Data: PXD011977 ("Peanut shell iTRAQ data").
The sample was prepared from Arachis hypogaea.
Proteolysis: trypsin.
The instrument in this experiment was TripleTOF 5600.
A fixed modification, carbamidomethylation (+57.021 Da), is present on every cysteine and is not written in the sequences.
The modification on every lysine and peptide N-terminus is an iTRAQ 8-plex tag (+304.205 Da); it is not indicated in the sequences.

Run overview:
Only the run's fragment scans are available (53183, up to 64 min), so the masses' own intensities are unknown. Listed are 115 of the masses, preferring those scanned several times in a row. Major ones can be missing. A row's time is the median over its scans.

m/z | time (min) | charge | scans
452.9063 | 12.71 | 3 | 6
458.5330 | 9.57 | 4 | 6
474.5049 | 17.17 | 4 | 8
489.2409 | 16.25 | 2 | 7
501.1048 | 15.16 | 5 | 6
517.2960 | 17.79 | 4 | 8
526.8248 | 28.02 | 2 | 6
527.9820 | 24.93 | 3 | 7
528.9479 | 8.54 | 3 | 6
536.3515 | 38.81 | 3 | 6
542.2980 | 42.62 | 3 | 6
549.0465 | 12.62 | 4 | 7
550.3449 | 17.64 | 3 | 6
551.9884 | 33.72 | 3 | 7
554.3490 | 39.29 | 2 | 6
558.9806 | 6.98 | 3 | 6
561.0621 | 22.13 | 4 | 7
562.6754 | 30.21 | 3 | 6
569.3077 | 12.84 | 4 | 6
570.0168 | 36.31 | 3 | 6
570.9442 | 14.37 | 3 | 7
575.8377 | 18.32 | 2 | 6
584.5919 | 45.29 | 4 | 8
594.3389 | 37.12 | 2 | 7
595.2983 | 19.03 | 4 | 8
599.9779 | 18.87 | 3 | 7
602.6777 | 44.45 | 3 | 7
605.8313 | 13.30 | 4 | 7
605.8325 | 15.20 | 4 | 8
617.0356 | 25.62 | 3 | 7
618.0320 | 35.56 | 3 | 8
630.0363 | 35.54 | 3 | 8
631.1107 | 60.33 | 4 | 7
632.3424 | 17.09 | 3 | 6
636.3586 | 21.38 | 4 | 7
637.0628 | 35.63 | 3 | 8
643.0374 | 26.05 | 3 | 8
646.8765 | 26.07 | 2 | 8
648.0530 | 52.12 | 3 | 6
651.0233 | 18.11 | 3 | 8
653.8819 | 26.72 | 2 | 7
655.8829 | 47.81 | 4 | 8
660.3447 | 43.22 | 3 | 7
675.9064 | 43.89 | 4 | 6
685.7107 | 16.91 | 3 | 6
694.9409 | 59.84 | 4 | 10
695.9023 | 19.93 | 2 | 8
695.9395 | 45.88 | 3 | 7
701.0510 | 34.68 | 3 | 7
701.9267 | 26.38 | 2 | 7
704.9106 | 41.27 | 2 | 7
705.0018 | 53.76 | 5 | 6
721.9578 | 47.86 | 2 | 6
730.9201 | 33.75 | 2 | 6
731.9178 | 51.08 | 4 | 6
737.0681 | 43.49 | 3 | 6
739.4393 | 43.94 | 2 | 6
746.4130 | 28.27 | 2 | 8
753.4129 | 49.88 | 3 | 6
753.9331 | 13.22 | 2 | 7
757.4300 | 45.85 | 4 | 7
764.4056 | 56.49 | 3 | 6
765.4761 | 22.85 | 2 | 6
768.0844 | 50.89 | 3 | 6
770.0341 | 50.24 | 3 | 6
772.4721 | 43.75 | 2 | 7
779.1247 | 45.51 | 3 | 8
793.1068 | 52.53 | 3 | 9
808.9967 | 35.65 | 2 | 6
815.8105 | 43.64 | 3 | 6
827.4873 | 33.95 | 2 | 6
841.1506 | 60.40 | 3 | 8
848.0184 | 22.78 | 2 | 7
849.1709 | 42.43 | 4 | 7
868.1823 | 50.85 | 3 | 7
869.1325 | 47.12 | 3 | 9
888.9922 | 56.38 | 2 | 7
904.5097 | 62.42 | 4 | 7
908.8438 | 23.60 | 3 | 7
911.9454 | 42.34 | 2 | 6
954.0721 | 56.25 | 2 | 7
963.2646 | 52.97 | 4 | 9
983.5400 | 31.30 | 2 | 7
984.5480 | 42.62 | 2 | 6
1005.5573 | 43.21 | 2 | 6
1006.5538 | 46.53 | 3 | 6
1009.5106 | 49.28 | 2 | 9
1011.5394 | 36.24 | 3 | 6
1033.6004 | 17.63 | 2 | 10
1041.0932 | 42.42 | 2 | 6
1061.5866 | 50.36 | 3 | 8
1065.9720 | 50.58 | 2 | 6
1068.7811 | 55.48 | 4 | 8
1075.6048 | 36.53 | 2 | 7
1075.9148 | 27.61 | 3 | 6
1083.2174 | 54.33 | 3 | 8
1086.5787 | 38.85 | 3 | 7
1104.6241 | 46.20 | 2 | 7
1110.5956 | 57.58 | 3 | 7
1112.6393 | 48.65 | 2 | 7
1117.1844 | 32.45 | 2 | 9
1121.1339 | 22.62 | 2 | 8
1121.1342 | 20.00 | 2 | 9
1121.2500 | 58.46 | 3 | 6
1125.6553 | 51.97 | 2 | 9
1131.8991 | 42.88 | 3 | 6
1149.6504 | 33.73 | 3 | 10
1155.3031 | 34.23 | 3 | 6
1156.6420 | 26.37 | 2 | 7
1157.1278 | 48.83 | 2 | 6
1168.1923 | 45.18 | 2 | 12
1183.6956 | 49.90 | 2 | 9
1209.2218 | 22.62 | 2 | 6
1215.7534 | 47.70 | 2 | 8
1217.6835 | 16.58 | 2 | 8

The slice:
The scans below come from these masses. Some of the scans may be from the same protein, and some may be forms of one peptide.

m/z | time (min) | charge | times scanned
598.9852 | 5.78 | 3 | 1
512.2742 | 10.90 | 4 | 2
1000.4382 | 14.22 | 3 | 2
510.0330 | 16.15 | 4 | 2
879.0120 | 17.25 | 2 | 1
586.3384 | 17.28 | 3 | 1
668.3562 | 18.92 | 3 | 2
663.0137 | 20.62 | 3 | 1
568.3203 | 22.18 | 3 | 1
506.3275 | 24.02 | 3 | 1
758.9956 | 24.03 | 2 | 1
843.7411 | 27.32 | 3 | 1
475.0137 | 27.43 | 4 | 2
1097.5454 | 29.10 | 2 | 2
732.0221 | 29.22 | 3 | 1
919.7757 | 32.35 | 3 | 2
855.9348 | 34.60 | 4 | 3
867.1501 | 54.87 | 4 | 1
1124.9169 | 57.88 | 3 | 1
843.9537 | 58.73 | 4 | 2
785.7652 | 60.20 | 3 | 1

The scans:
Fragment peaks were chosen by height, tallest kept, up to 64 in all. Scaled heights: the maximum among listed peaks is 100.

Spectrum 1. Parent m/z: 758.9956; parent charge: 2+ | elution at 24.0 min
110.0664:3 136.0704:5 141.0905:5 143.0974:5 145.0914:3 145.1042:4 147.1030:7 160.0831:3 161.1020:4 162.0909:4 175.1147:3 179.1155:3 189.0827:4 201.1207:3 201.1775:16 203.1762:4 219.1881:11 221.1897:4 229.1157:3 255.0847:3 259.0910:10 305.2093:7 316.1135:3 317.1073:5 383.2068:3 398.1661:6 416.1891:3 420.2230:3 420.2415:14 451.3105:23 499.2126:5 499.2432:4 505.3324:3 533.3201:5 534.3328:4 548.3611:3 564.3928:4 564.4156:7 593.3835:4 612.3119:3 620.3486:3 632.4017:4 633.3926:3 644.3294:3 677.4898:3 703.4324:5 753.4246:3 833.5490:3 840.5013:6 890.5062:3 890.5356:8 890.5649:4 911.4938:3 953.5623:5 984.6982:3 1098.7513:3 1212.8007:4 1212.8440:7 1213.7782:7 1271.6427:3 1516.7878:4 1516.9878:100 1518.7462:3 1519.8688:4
Assigned peaks:
451.3105  y1
564.3928  y2
677.4898  y3
420.2415  b1
533.3201  b2
632.4017  b3
703.4324  b4
840.5013  b5
953.5623  b6
505.3324  a2
Proposed sequence: DIVAHLLK, very strong, 99%

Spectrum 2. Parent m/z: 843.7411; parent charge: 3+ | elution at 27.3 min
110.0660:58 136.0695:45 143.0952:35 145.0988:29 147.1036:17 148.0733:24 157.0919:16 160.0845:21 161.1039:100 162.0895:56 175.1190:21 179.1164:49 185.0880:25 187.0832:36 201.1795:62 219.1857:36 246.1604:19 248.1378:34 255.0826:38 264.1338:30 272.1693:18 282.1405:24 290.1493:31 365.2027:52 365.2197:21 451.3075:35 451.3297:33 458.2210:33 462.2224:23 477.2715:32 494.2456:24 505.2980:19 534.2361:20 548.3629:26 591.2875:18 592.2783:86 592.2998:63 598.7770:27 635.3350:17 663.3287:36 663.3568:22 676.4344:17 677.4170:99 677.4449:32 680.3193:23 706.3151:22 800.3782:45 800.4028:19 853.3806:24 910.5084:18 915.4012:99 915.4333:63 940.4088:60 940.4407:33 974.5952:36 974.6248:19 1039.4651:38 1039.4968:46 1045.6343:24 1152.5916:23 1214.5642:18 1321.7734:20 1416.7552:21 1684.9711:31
Assigned peaks:
175.1190  y1
246.1604  y2
462.2224  y4
853.3806  y7
940.4088  y8
1039.4651  y9
592.2783  b3
663.3287  b4
800.3782  b5
915.4012  b6
1214.5642  b9
598.7770  b9-H2O²⁺
680.3193  b10-H2O²⁺
635.3350  a4
477.2715  internal TYLV
Proposed sequence: GDDAHDPTTYLVSFDESEAR, very strong, 99%

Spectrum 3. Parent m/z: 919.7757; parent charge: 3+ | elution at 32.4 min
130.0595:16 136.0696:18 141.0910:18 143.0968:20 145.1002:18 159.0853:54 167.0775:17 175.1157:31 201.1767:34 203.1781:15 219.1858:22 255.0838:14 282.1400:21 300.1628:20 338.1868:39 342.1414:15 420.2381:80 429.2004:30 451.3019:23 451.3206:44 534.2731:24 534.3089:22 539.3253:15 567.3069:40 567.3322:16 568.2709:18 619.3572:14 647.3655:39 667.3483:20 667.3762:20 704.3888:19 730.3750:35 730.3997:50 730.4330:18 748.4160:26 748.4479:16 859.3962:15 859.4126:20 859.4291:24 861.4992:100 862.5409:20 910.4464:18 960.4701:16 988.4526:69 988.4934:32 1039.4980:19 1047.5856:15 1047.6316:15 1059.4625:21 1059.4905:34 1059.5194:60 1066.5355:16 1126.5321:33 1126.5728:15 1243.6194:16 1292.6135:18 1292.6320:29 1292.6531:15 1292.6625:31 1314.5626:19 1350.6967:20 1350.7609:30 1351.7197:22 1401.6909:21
Assigned peaks:
175.1157  y1
568.2709  y4
1314.5626  y11
420.2381  b1
567.3069  b2
730.3750  b3
859.4126  b4
988.4526  b5
1059.4905  b6
Proposed sequence: DFYEEAPSISGMSEQDVTEYR, very strong, 99%

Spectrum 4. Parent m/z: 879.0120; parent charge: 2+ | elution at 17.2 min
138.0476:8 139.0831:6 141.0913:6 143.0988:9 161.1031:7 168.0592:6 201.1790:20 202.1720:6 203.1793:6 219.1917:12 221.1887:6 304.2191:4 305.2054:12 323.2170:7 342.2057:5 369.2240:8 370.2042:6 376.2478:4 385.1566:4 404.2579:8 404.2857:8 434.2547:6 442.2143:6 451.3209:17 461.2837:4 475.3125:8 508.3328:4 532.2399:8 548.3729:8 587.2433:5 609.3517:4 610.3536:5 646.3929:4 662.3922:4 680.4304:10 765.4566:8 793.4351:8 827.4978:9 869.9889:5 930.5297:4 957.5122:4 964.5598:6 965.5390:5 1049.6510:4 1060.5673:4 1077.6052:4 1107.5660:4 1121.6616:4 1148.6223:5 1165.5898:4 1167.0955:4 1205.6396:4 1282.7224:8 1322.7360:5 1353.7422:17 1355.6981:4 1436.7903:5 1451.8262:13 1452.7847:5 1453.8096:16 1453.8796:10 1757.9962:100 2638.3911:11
Assigned peaks:
451.3209  y1
508.3328  y2
680.4304  y4
827.4978  y5
964.5598  y6
1353.7422  y10
404.2857  b1
475.3125  b2
646.3929  b4
793.4351  b5
930.5297  b6
1077.6052  b7
1148.6223  b8
1060.5673  b7-NH3
765.4566  a5
869.9889  parent-H2O²⁺
Proposed sequence: VAGNFHFATGK, very strong, 99%

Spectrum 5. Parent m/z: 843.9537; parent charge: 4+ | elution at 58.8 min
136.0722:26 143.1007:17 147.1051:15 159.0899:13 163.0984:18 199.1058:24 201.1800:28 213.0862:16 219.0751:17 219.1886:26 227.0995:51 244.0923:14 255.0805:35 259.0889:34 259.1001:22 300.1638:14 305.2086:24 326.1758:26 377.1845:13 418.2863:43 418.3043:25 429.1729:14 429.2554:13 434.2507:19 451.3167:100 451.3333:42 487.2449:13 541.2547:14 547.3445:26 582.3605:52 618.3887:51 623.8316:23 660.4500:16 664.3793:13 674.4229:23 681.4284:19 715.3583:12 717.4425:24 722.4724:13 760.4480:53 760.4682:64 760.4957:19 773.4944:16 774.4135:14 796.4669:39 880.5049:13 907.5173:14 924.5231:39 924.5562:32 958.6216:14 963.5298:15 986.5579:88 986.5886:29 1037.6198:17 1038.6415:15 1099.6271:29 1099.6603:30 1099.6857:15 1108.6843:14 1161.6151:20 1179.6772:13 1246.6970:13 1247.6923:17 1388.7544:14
Assigned peaks:
451.3167  y1
582.3605  y2
681.4284  y3
796.4669  y4
924.5231  y5
1037.6198  y6
1179.6772  y8
418.3043  b1
760.4480  b4
986.5579  b6
1099.6271  b7
1246.6970  b8
1388.7544  b10
377.1845  internal AAFS
1247.6923  b8+i
Proposed sequence: ILNDPELM(+15.99)AAFSDPEVMAALQDVMK, strong, 85% / ILNDPELMAAFSDPEVM(+15.99)AALQDVMK, very weak, 5%
The peaks do not settle the modification site.

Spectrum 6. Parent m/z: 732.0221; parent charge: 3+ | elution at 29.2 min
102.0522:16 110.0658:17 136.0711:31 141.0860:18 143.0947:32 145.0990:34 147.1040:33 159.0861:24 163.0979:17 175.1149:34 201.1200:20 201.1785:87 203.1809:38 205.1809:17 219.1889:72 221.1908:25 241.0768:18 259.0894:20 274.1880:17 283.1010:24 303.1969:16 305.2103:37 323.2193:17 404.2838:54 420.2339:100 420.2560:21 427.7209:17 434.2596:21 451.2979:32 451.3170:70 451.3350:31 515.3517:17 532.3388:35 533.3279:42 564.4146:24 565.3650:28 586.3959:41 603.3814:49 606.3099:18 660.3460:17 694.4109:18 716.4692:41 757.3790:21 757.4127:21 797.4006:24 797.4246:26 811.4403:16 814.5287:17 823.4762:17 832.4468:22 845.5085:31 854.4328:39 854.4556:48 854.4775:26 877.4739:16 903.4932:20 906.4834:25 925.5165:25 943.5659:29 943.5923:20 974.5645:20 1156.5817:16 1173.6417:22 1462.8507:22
Assigned peaks:
274.1880  y2
797.4006  y6
420.2339  b1
533.3279  b2
305.2103  tag ion
Proposed sequence: DIYDENEDVSYSWVR, strong, 90%

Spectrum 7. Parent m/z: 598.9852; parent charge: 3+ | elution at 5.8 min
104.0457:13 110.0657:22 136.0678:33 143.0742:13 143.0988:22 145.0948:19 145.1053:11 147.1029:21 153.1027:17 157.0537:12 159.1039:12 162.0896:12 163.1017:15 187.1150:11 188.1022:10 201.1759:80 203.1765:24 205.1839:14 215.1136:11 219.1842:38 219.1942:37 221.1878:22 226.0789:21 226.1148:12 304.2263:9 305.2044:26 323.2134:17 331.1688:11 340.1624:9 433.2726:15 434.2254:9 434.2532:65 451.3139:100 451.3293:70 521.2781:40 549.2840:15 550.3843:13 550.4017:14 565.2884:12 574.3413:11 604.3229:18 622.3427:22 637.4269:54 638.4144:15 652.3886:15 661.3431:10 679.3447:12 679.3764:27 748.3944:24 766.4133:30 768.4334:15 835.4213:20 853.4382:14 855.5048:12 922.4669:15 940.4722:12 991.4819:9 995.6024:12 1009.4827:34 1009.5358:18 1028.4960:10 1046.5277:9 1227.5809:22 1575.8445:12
Assigned peaks:
451.3139  y1
550.3843  y2
637.4269  y3
855.5048  y5
434.2532  b1
521.2781  b2
622.3427  b3
679.3447  b4
604.3229  b3-H2O
661.3431  b4-H2O
835.4213  b6-H2O
1009.4827  b8-H2O
Proposed sequence: ESTGSSSSMSVK, very strong, 99%

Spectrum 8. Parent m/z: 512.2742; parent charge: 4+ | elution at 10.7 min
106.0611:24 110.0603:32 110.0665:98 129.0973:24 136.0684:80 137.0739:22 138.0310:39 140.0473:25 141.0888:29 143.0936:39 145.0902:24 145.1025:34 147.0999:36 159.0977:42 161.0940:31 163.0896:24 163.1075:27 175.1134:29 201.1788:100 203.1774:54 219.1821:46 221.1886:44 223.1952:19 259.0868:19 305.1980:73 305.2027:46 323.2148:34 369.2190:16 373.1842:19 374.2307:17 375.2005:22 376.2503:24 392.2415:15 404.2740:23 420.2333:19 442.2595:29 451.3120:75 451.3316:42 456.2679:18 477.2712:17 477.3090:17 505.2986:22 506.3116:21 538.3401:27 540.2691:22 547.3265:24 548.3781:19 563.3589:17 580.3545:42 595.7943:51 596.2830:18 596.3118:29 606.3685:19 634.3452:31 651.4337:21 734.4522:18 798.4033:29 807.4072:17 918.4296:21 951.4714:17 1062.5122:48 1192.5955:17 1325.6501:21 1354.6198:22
Assigned peaks:
451.3120  y1
580.3545  y2
376.2503  b1
505.2986  b2
634.3452  b3
1062.5122  b6
595.7943  b7²⁺
Proposed sequence: AEEYHQQYLEK, strong, 90%

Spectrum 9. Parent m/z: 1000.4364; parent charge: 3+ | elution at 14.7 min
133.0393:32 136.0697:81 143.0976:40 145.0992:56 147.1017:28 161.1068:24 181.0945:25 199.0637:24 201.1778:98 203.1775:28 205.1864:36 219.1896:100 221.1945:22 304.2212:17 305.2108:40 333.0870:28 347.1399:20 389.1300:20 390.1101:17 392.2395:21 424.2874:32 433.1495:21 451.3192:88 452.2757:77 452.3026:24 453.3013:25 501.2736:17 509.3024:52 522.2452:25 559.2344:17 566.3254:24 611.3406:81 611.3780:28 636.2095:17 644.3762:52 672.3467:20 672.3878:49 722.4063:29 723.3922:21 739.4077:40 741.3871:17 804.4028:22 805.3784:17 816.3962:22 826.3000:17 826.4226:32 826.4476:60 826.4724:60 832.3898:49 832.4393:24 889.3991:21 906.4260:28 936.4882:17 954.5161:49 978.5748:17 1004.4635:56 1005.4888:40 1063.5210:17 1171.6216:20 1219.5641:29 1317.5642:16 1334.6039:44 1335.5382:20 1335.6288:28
Assigned peaks:
451.3192  y1
611.3406  y2
739.4077  y3
826.4476  y4
954.5161  y5
452.2757  b1
509.3024  b2
832.3898  b4
936.4882  y5-H2O
424.2874  a1
644.3762  a3
804.4028  a4
333.0870  internal CGD
390.1101  internal CGDG
433.1495  internal CGNT
305.2108  tag ion
Proposed sequence: FGYCGNTNDYCGDGCQSQCK, strong, 90%

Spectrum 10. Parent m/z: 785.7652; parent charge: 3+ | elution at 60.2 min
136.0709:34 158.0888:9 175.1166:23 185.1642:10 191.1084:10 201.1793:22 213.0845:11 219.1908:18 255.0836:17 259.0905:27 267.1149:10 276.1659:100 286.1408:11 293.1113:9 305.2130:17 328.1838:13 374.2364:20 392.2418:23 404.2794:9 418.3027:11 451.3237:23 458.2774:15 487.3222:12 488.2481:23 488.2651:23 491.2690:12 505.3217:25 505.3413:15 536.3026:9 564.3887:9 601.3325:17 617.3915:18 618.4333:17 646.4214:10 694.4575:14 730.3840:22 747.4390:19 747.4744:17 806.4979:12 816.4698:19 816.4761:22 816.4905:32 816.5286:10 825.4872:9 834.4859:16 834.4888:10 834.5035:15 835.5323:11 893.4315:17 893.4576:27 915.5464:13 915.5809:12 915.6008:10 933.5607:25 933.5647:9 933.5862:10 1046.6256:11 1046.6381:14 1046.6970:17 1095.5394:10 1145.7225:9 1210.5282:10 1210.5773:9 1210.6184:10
Assigned peaks:
175.1166  y1
276.1659  y2
488.2481  y4
601.3325  y5
730.3840  y6
893.4315  y7
1210.5282  y10
392.2418  b1
505.3217  b2
834.4888  b5
933.5607  b6
1046.6381  b7
1145.7225  b8
487.3222  b2-H2O
816.4761  b5-H2O
915.5464  b6-H2O
286.1408  internal VDA
328.1838  internal LVD
305.2130  tag ion
Proposed sequence: SILESVLVDAMYEIPDTR, very strong, 99%

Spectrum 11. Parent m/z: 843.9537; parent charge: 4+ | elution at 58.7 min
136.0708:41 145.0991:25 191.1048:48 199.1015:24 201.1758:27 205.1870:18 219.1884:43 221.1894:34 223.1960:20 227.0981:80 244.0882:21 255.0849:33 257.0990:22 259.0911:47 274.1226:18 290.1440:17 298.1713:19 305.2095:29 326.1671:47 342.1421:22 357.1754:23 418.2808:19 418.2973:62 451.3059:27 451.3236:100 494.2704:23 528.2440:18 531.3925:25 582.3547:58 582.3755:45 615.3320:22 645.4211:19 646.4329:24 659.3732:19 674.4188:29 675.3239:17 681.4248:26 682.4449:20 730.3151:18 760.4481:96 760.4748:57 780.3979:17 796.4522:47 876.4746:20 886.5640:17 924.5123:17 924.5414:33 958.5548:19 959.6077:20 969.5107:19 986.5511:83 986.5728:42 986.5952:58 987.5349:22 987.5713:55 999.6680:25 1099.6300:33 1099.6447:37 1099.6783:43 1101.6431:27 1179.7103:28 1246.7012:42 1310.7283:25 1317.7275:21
The same precursor as scan 5 and at about the same time. The peaks in common include scan 5's b4, b6, b7, y1, y2, y3, y4 and y5.
Assigned peaks:
451.3236  y1
582.3547  y2
681.4248  y3
796.4522  y4
924.5123  y5
1310.7283  y9
418.2973  b1
645.4211  b3
760.4481  b4
986.5511  b6
1099.6300  b7
1317.7275  b9
969.5107  b6-NH3
958.5548  a6
274.1226  internal MAA
357.1754  internal LQD
Proposed sequence: ILNDPELM(+15.99)AAFSDPEVMAALQDVMK, moderate, 65% / ILNDPELMAAFSDPEVM(+15.99)AALQDVMK, very weak, 30%
The peaks do not settle the modification site.

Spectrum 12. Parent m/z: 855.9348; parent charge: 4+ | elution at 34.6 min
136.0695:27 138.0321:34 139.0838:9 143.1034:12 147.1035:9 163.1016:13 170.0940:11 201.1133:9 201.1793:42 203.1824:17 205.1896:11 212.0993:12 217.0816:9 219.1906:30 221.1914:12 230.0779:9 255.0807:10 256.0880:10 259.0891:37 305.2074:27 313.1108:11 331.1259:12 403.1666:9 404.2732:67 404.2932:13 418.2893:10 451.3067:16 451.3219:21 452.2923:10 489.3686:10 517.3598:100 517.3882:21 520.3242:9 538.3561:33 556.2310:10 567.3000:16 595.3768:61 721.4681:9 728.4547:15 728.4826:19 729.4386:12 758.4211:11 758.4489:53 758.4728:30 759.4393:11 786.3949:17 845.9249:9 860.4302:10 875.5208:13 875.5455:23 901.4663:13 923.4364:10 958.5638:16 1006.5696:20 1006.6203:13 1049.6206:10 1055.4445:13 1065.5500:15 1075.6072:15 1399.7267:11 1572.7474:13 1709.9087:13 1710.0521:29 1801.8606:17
Assigned peaks: no assignments
Proposed sequence: no confident match

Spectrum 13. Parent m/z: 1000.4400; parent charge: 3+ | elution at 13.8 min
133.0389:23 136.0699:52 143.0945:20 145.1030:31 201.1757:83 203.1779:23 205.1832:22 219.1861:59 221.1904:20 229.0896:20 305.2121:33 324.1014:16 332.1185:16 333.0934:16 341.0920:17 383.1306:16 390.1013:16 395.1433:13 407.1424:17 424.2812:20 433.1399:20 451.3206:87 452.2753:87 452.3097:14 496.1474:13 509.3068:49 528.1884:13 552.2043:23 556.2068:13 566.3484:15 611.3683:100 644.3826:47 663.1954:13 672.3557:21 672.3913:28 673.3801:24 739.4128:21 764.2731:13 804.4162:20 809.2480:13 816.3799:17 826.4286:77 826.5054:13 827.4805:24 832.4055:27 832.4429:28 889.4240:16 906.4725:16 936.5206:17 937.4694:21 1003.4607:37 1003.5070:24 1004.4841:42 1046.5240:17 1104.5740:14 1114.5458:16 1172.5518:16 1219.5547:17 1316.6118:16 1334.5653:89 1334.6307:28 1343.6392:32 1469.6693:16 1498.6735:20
The same precursor as scan 9. The peaks in common include that scan's b1, b2, b4, y1, y3 and y4.
Assigned peaks:
451.3206  y1
739.4128  y3
826.4286  y4
1114.5458  y6
452.2753  b1
509.3068  b2
672.3557  b3
832.4055  b4
889.4240  b5
1003.4607  b6
937.4694  y5-NH3
424.2812  a1
644.3826  a3
305.2121  tag ion
Proposed sequence: FGYCGNTNDYCGDGCQSQCK, very strong, 99%

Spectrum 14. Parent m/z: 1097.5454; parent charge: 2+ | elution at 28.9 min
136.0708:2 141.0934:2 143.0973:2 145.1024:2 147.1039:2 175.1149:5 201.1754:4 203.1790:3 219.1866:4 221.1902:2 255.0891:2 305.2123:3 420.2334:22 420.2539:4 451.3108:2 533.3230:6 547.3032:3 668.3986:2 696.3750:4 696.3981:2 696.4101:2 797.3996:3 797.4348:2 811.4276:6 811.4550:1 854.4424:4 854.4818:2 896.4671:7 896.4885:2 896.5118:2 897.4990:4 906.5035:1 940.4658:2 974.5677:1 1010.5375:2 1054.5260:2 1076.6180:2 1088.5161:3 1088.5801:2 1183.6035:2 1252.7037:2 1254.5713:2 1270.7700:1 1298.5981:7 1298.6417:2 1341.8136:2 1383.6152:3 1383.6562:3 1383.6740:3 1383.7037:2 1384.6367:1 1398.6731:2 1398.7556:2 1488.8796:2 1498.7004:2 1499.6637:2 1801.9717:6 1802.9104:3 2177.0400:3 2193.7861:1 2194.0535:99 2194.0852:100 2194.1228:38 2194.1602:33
The same neutral mass as scan 6, at another charge and at about the same time. The peaks in common include scan 6's b1, b2 and y6.
Assigned peaks:
547.3032  y4
797.3996  y6
896.4671  y7
1254.5713  y10
1383.6152  y11
420.2334  b1
533.3230  b2
696.3981  b3
811.4276  b4
940.4658  b5
1054.5260  b6
1298.5981  b8
668.3986  a3
1088.5161  parent-H2O²⁺
305.2123  tag ion
Proposed sequence: DIYDENEDVSYSWVR, strong, 90%

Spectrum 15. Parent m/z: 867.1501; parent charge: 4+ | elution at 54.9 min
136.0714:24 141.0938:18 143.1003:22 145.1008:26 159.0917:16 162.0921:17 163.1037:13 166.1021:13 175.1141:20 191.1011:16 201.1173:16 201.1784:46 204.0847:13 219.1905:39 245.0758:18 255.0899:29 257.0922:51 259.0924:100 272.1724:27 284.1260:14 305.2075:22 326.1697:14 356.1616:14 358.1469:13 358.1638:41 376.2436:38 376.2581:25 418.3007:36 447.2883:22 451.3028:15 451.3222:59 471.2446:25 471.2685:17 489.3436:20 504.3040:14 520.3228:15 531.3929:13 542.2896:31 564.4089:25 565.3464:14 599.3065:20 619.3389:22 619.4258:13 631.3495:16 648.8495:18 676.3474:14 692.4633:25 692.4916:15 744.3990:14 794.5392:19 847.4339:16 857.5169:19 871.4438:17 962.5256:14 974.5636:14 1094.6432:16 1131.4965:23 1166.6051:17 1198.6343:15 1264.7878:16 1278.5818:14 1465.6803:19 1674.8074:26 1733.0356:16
Assigned peaks:
1131.4965  y9
1278.5818  y10
376.2436  b1
447.2883  b2
504.3040  b3
619.3389  b4
676.3474  b5
847.4339  b8
Proposed sequence: AAGDGGGGNN(+0.98)GGDEEIDPLDAFMEGIHEEMR, very weak, 30% / AAGDGGGGNNGGDEEIDPLDAFMEGIHEEMR selected as M+1, very weak, 25%
A deamidated peptide is hard to tell from a heavier isotope of the unmodified one.

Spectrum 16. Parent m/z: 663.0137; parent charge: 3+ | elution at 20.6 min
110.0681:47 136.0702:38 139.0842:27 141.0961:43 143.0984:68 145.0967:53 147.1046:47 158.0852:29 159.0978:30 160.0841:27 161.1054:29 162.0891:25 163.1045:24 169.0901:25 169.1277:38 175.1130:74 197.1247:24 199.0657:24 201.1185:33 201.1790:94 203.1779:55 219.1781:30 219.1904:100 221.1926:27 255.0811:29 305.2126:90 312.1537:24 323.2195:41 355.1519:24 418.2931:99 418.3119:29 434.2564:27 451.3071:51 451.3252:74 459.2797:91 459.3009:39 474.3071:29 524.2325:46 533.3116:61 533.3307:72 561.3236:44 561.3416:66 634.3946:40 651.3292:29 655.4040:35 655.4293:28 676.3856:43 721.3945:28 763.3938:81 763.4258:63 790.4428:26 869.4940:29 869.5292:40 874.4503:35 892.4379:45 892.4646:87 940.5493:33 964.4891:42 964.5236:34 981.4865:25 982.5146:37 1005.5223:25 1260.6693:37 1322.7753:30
Assigned peaks:
474.3071  y4
561.3416  y5
763.3938  y7
892.4379  y8
1005.5223  y9
418.2931  b1
533.3307  b2
721.3945  b4
982.5146  b7
964.4891  b7-H2O
305.2126  tag ion
Proposed sequence: LN(+0.98)TSSSSLESDSSLVR, very strong, 99%

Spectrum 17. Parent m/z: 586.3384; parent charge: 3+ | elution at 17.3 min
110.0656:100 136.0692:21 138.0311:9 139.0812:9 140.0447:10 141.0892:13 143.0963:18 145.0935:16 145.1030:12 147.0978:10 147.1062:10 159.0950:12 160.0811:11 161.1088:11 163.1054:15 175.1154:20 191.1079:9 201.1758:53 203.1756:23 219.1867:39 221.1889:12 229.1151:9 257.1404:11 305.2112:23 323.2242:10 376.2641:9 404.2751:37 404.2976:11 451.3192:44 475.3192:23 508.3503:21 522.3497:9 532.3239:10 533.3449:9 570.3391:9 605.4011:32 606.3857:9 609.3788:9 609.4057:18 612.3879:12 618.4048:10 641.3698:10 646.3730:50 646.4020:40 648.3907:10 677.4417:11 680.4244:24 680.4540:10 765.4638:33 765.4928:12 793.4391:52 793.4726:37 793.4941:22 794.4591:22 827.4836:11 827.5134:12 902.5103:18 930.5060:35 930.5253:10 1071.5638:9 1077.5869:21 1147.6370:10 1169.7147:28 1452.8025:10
The same neutral mass as scan 4, in a different charge state and at about the same time. Recurring here: that scan's b1, b2, b5, b7, y1, y4 and y5.
Assigned peaks:
451.3192  y1
609.3788  y3
680.4244  y4
827.4836  y5
404.2751  b1
475.3192  b2
646.3730  b4
793.4391  b5
930.5060  b6
1077.5869  b7
902.5103  a6
305.2112  tag ion
Proposed sequence: VAGNFHFATGK, very strong, 99%

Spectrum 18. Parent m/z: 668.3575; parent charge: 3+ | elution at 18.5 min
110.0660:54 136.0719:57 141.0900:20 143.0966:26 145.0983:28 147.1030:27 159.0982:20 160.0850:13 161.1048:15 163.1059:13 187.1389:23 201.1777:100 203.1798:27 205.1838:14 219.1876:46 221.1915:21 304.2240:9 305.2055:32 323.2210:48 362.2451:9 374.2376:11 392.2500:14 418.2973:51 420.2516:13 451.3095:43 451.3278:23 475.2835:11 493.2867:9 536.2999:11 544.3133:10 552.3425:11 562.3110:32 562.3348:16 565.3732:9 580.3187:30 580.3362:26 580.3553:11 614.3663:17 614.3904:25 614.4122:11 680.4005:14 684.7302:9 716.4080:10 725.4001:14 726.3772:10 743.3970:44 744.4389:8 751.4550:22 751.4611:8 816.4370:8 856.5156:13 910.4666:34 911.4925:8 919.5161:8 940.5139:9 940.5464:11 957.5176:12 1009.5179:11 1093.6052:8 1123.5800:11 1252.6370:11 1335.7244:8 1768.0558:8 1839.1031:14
Assigned peaks:
451.3095  y1
614.3904  y2
751.4550  y3
1093.6052  y6
418.2973  b1
565.3732  b2
680.4005  b3
910.4666  b5
1009.5179  b6
1123.5800  b7
1252.6370  b8
Proposed sequence: IFDDDVNEHYK, strong, 90%

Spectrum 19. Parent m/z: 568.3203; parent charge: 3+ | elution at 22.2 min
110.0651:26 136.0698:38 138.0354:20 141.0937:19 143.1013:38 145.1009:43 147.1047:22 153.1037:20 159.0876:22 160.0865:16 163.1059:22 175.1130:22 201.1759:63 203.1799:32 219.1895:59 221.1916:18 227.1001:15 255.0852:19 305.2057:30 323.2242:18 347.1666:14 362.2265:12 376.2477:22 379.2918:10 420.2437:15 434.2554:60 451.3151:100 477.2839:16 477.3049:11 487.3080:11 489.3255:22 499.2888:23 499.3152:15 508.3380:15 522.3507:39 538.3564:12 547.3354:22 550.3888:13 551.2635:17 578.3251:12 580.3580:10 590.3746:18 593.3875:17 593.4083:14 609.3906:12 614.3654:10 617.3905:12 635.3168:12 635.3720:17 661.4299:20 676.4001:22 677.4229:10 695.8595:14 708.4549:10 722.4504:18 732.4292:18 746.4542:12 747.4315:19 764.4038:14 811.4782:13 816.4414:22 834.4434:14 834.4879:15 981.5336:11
Assigned peaks:
451.3151  y1
522.3507  y2
593.3875  y3
434.2554  b1
547.3354  b2
834.4434  b5
816.4414  b5-H2O
Proposed sequence: EIEASFEAAK, very strong, 99%

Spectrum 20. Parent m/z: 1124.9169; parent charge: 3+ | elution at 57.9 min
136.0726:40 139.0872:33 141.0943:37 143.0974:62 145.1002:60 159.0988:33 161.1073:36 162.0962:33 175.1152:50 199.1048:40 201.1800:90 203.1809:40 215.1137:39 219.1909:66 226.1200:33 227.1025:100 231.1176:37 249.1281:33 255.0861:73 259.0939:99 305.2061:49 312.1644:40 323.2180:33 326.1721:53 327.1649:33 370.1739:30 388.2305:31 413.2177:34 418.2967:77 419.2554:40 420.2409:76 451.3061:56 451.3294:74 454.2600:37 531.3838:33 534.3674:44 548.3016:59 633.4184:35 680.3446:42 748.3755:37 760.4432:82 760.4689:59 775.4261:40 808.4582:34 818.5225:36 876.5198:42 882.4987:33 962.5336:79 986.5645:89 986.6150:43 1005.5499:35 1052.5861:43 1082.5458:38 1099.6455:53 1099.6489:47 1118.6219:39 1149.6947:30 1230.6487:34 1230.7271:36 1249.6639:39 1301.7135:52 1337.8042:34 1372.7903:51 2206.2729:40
The same neutral mass as scan 5, at another charge. A modification may sit on another residue here, which would move the fragments between the two sites. The peaks in common include that scan's b1, b4, b6 and b7.
Assigned peaks:
418.2967  b1
531.3838  b2
760.4432  b4
986.5645  b6
1099.6455  b7
1230.6487  b8
1301.7135  b9
Proposed sequence: ILNDPELMAAFSDPEVM(+15.99)AALQDVMK, weak, 55% / ILNDPELMAAFSDPEVMAALQDVM(+15.99)K, very weak, 35%
The peaks do not settle the modification site.

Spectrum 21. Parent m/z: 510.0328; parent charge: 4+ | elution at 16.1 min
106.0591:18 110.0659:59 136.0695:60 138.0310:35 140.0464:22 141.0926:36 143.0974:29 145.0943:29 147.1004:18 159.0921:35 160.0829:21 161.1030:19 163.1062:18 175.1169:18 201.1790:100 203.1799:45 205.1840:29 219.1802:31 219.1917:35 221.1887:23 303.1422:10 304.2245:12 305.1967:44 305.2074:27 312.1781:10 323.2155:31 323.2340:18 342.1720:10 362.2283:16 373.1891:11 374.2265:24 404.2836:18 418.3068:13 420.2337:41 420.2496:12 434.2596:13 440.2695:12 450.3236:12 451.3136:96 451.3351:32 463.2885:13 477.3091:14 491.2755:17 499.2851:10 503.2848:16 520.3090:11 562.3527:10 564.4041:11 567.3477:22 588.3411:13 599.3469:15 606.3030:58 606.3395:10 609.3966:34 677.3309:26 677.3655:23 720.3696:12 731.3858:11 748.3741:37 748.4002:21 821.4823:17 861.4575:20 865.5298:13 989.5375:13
Assigned peaks:
451.3136  y1
609.3966  y3
305.1967  y3²⁺
821.4823  y5
420.2337  b1
491.2755  b2
606.3030  b3
677.3309  b4
748.3741  b5
861.4575  b6
989.5375  b7
463.2885  a2
Proposed sequence: DAN(+0.98)AALQINPDSAK, very strong, 99%

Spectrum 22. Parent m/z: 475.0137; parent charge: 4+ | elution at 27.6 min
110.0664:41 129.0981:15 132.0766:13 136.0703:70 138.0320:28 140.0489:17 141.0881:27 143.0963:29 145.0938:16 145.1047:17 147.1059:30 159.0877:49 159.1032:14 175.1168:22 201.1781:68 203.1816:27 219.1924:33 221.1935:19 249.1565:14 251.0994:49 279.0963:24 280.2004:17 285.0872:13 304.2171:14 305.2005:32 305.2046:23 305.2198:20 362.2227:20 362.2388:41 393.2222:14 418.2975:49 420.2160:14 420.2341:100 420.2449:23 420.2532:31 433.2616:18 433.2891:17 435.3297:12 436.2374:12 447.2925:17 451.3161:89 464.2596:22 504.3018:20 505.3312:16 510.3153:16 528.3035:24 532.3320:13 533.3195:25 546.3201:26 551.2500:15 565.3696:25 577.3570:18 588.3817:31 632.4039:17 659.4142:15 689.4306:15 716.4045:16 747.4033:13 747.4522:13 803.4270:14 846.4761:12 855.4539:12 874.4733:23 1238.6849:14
Assigned peaks:
451.3161  y1
588.3817  y2
689.4306  y3
362.2388  b1
546.3201  b3
659.4142  b4
528.3035  b3-H2O
Proposed sequence: GPSIWDTFTHK, very strong, 99%

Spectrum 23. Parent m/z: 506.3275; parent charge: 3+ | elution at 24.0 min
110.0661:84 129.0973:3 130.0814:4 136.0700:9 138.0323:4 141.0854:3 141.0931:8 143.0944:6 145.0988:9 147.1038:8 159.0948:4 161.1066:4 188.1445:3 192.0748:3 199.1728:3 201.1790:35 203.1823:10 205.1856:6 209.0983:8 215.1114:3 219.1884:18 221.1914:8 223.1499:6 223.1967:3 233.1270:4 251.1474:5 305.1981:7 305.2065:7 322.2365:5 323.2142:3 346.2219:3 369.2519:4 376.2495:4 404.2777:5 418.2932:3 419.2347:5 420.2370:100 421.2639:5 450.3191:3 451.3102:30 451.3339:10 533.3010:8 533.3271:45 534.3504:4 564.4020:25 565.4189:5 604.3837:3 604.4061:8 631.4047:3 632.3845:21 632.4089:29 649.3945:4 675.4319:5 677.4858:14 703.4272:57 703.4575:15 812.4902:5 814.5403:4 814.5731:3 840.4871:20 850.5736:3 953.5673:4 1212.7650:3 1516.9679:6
Same neutral mass as scan 1, at another charge and at about the same time. The peaks in common include scan 1's b1, b2, b4, b5, b6, y1, y2 and y3.
Assigned peaks:
451.3102  y1
564.4020  y2
677.4858  y3
814.5403  y4
420.2370  b1
533.3271  b2
632.3845  b3
703.4272  b4
840.4871  b5
953.5673  b6
604.4061  a3
675.4319  a4
812.4902  a5
1516.9679  parent
251.1474  internal HL
Proposed sequence: DIVAHLLK, very strong, 99%

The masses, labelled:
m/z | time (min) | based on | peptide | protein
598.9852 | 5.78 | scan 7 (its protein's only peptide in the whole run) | ESTGSSSSMSVK | HECT-type E3 ubiquitin transferase (A0A444ZT46) (rests on one peptide)
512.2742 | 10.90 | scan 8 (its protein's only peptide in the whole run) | AEEYHQQYLEK | peptide-methionine (S)-S-oxide reductase (A0A445AAR3) (rests on one peptide)
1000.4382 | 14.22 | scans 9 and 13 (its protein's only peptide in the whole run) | FGYCGNTNDYCGDGCQSQCK | chitinase (A0A445EU47) (rests on one peptide)
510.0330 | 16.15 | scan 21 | DAN(+0.98)AALQINPDSAK | STI1 domain-containing protein (A0A445ERB3)
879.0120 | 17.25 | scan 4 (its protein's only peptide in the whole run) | VAGNFHFATGK | Endoplasmic reticulum vesicle transporter C-terminal domain-containing protein (A0A444ZTG5) (rests on one peptide)
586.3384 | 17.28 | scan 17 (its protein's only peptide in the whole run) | VAGNFHFATGK | Endoplasmic reticulum vesicle transporter C-terminal domain-containing protein (A0A444ZTG5) (rests on one peptide)
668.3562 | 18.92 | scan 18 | IFDDDVNEHYK | Bet v I/Major latex protein domain-containing protein (A0A445C4Y7)
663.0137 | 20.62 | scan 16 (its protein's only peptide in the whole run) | LN(+0.98)TSSSSLESDSSLVR | GS catalytic domain-containing protein (A0A445E722) (rests on one peptide)
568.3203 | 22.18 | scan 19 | EIEASFEAAK | Uncharacterized protein (A0A444Y8V3)
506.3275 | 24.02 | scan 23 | DIVAHLLK | Bet v I/Major latex protein domain-containing protein (A0A445C4Y7)
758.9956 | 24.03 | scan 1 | DIVAHLLK | Bet v I/Major latex protein domain-containing protein (A0A445C4Y7)
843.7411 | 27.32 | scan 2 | GDDAHDPTTYLVSFDESEAR | Uncharacterized protein (A0A444Y8V3)
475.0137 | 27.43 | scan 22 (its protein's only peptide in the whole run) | GPSIWDTFTHK | Beta-glucosidase (A0A444Y8E0) (rests on one peptide)
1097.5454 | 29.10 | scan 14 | DIYDENEDVSYSWVR | Uncharacterized protein (A0A444Y8V3)
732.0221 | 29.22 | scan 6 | DIYDENEDVSYSWVR | Uncharacterized protein (A0A444Y8V3)
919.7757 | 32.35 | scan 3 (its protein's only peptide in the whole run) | DFYEEAPSISGMSEQDVTEYR | RNA helicase (A0A445CMR5) (rests on one peptide)
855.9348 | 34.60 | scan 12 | not assigned | -
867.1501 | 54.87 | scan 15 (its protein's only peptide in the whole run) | AAGDGGGGNN(+0.98)GGDEEIDPLDAFMEGIHEEMR (only a guess) | RNA helicase (A0A445CMR5), if the peptide is right (rests on one peptide)
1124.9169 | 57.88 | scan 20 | ILNDPELMAAFSDPEVM(+15.99)AALQDVMK (site uncertain) | STI1 domain-containing protein (A0A445ERB3)
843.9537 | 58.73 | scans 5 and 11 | ILNDPELM(+15.99)AAFSDPEVMAALQDVMK (site uncertain) | STI1 domain-containing protein (A0A445ERB3)
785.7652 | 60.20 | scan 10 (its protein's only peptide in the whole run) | SILESVLVDAMYEIPDTR | Clp ATPase C-terminal domain-containing protein (A0A445BSD6) (rests on one peptide)

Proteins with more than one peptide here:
- Scans 1, 18 and 23: 2 peptides of Bet v I/Major latex protein domain-containing protein (Ahy_A07g031750, A0A445C4Y7). These scans cover residues 87-97 and 144-151 of its 152 residues.
- Scans 2, 6, 14 and 19: 3 peptides of Uncharacterized protein (Ahy_B08g094431, A0A444Y8V3). These scans cover residues 496-505, 613-627 and 635-654 of its 747 residues.
- Scans 5, 11, 20 and 21: 2 peptides of STI1 domain-containing protein (Ahy_A01g002628, A0A445ERB3). These scans cover residues 174-187 and 336-360 of its 389 residues.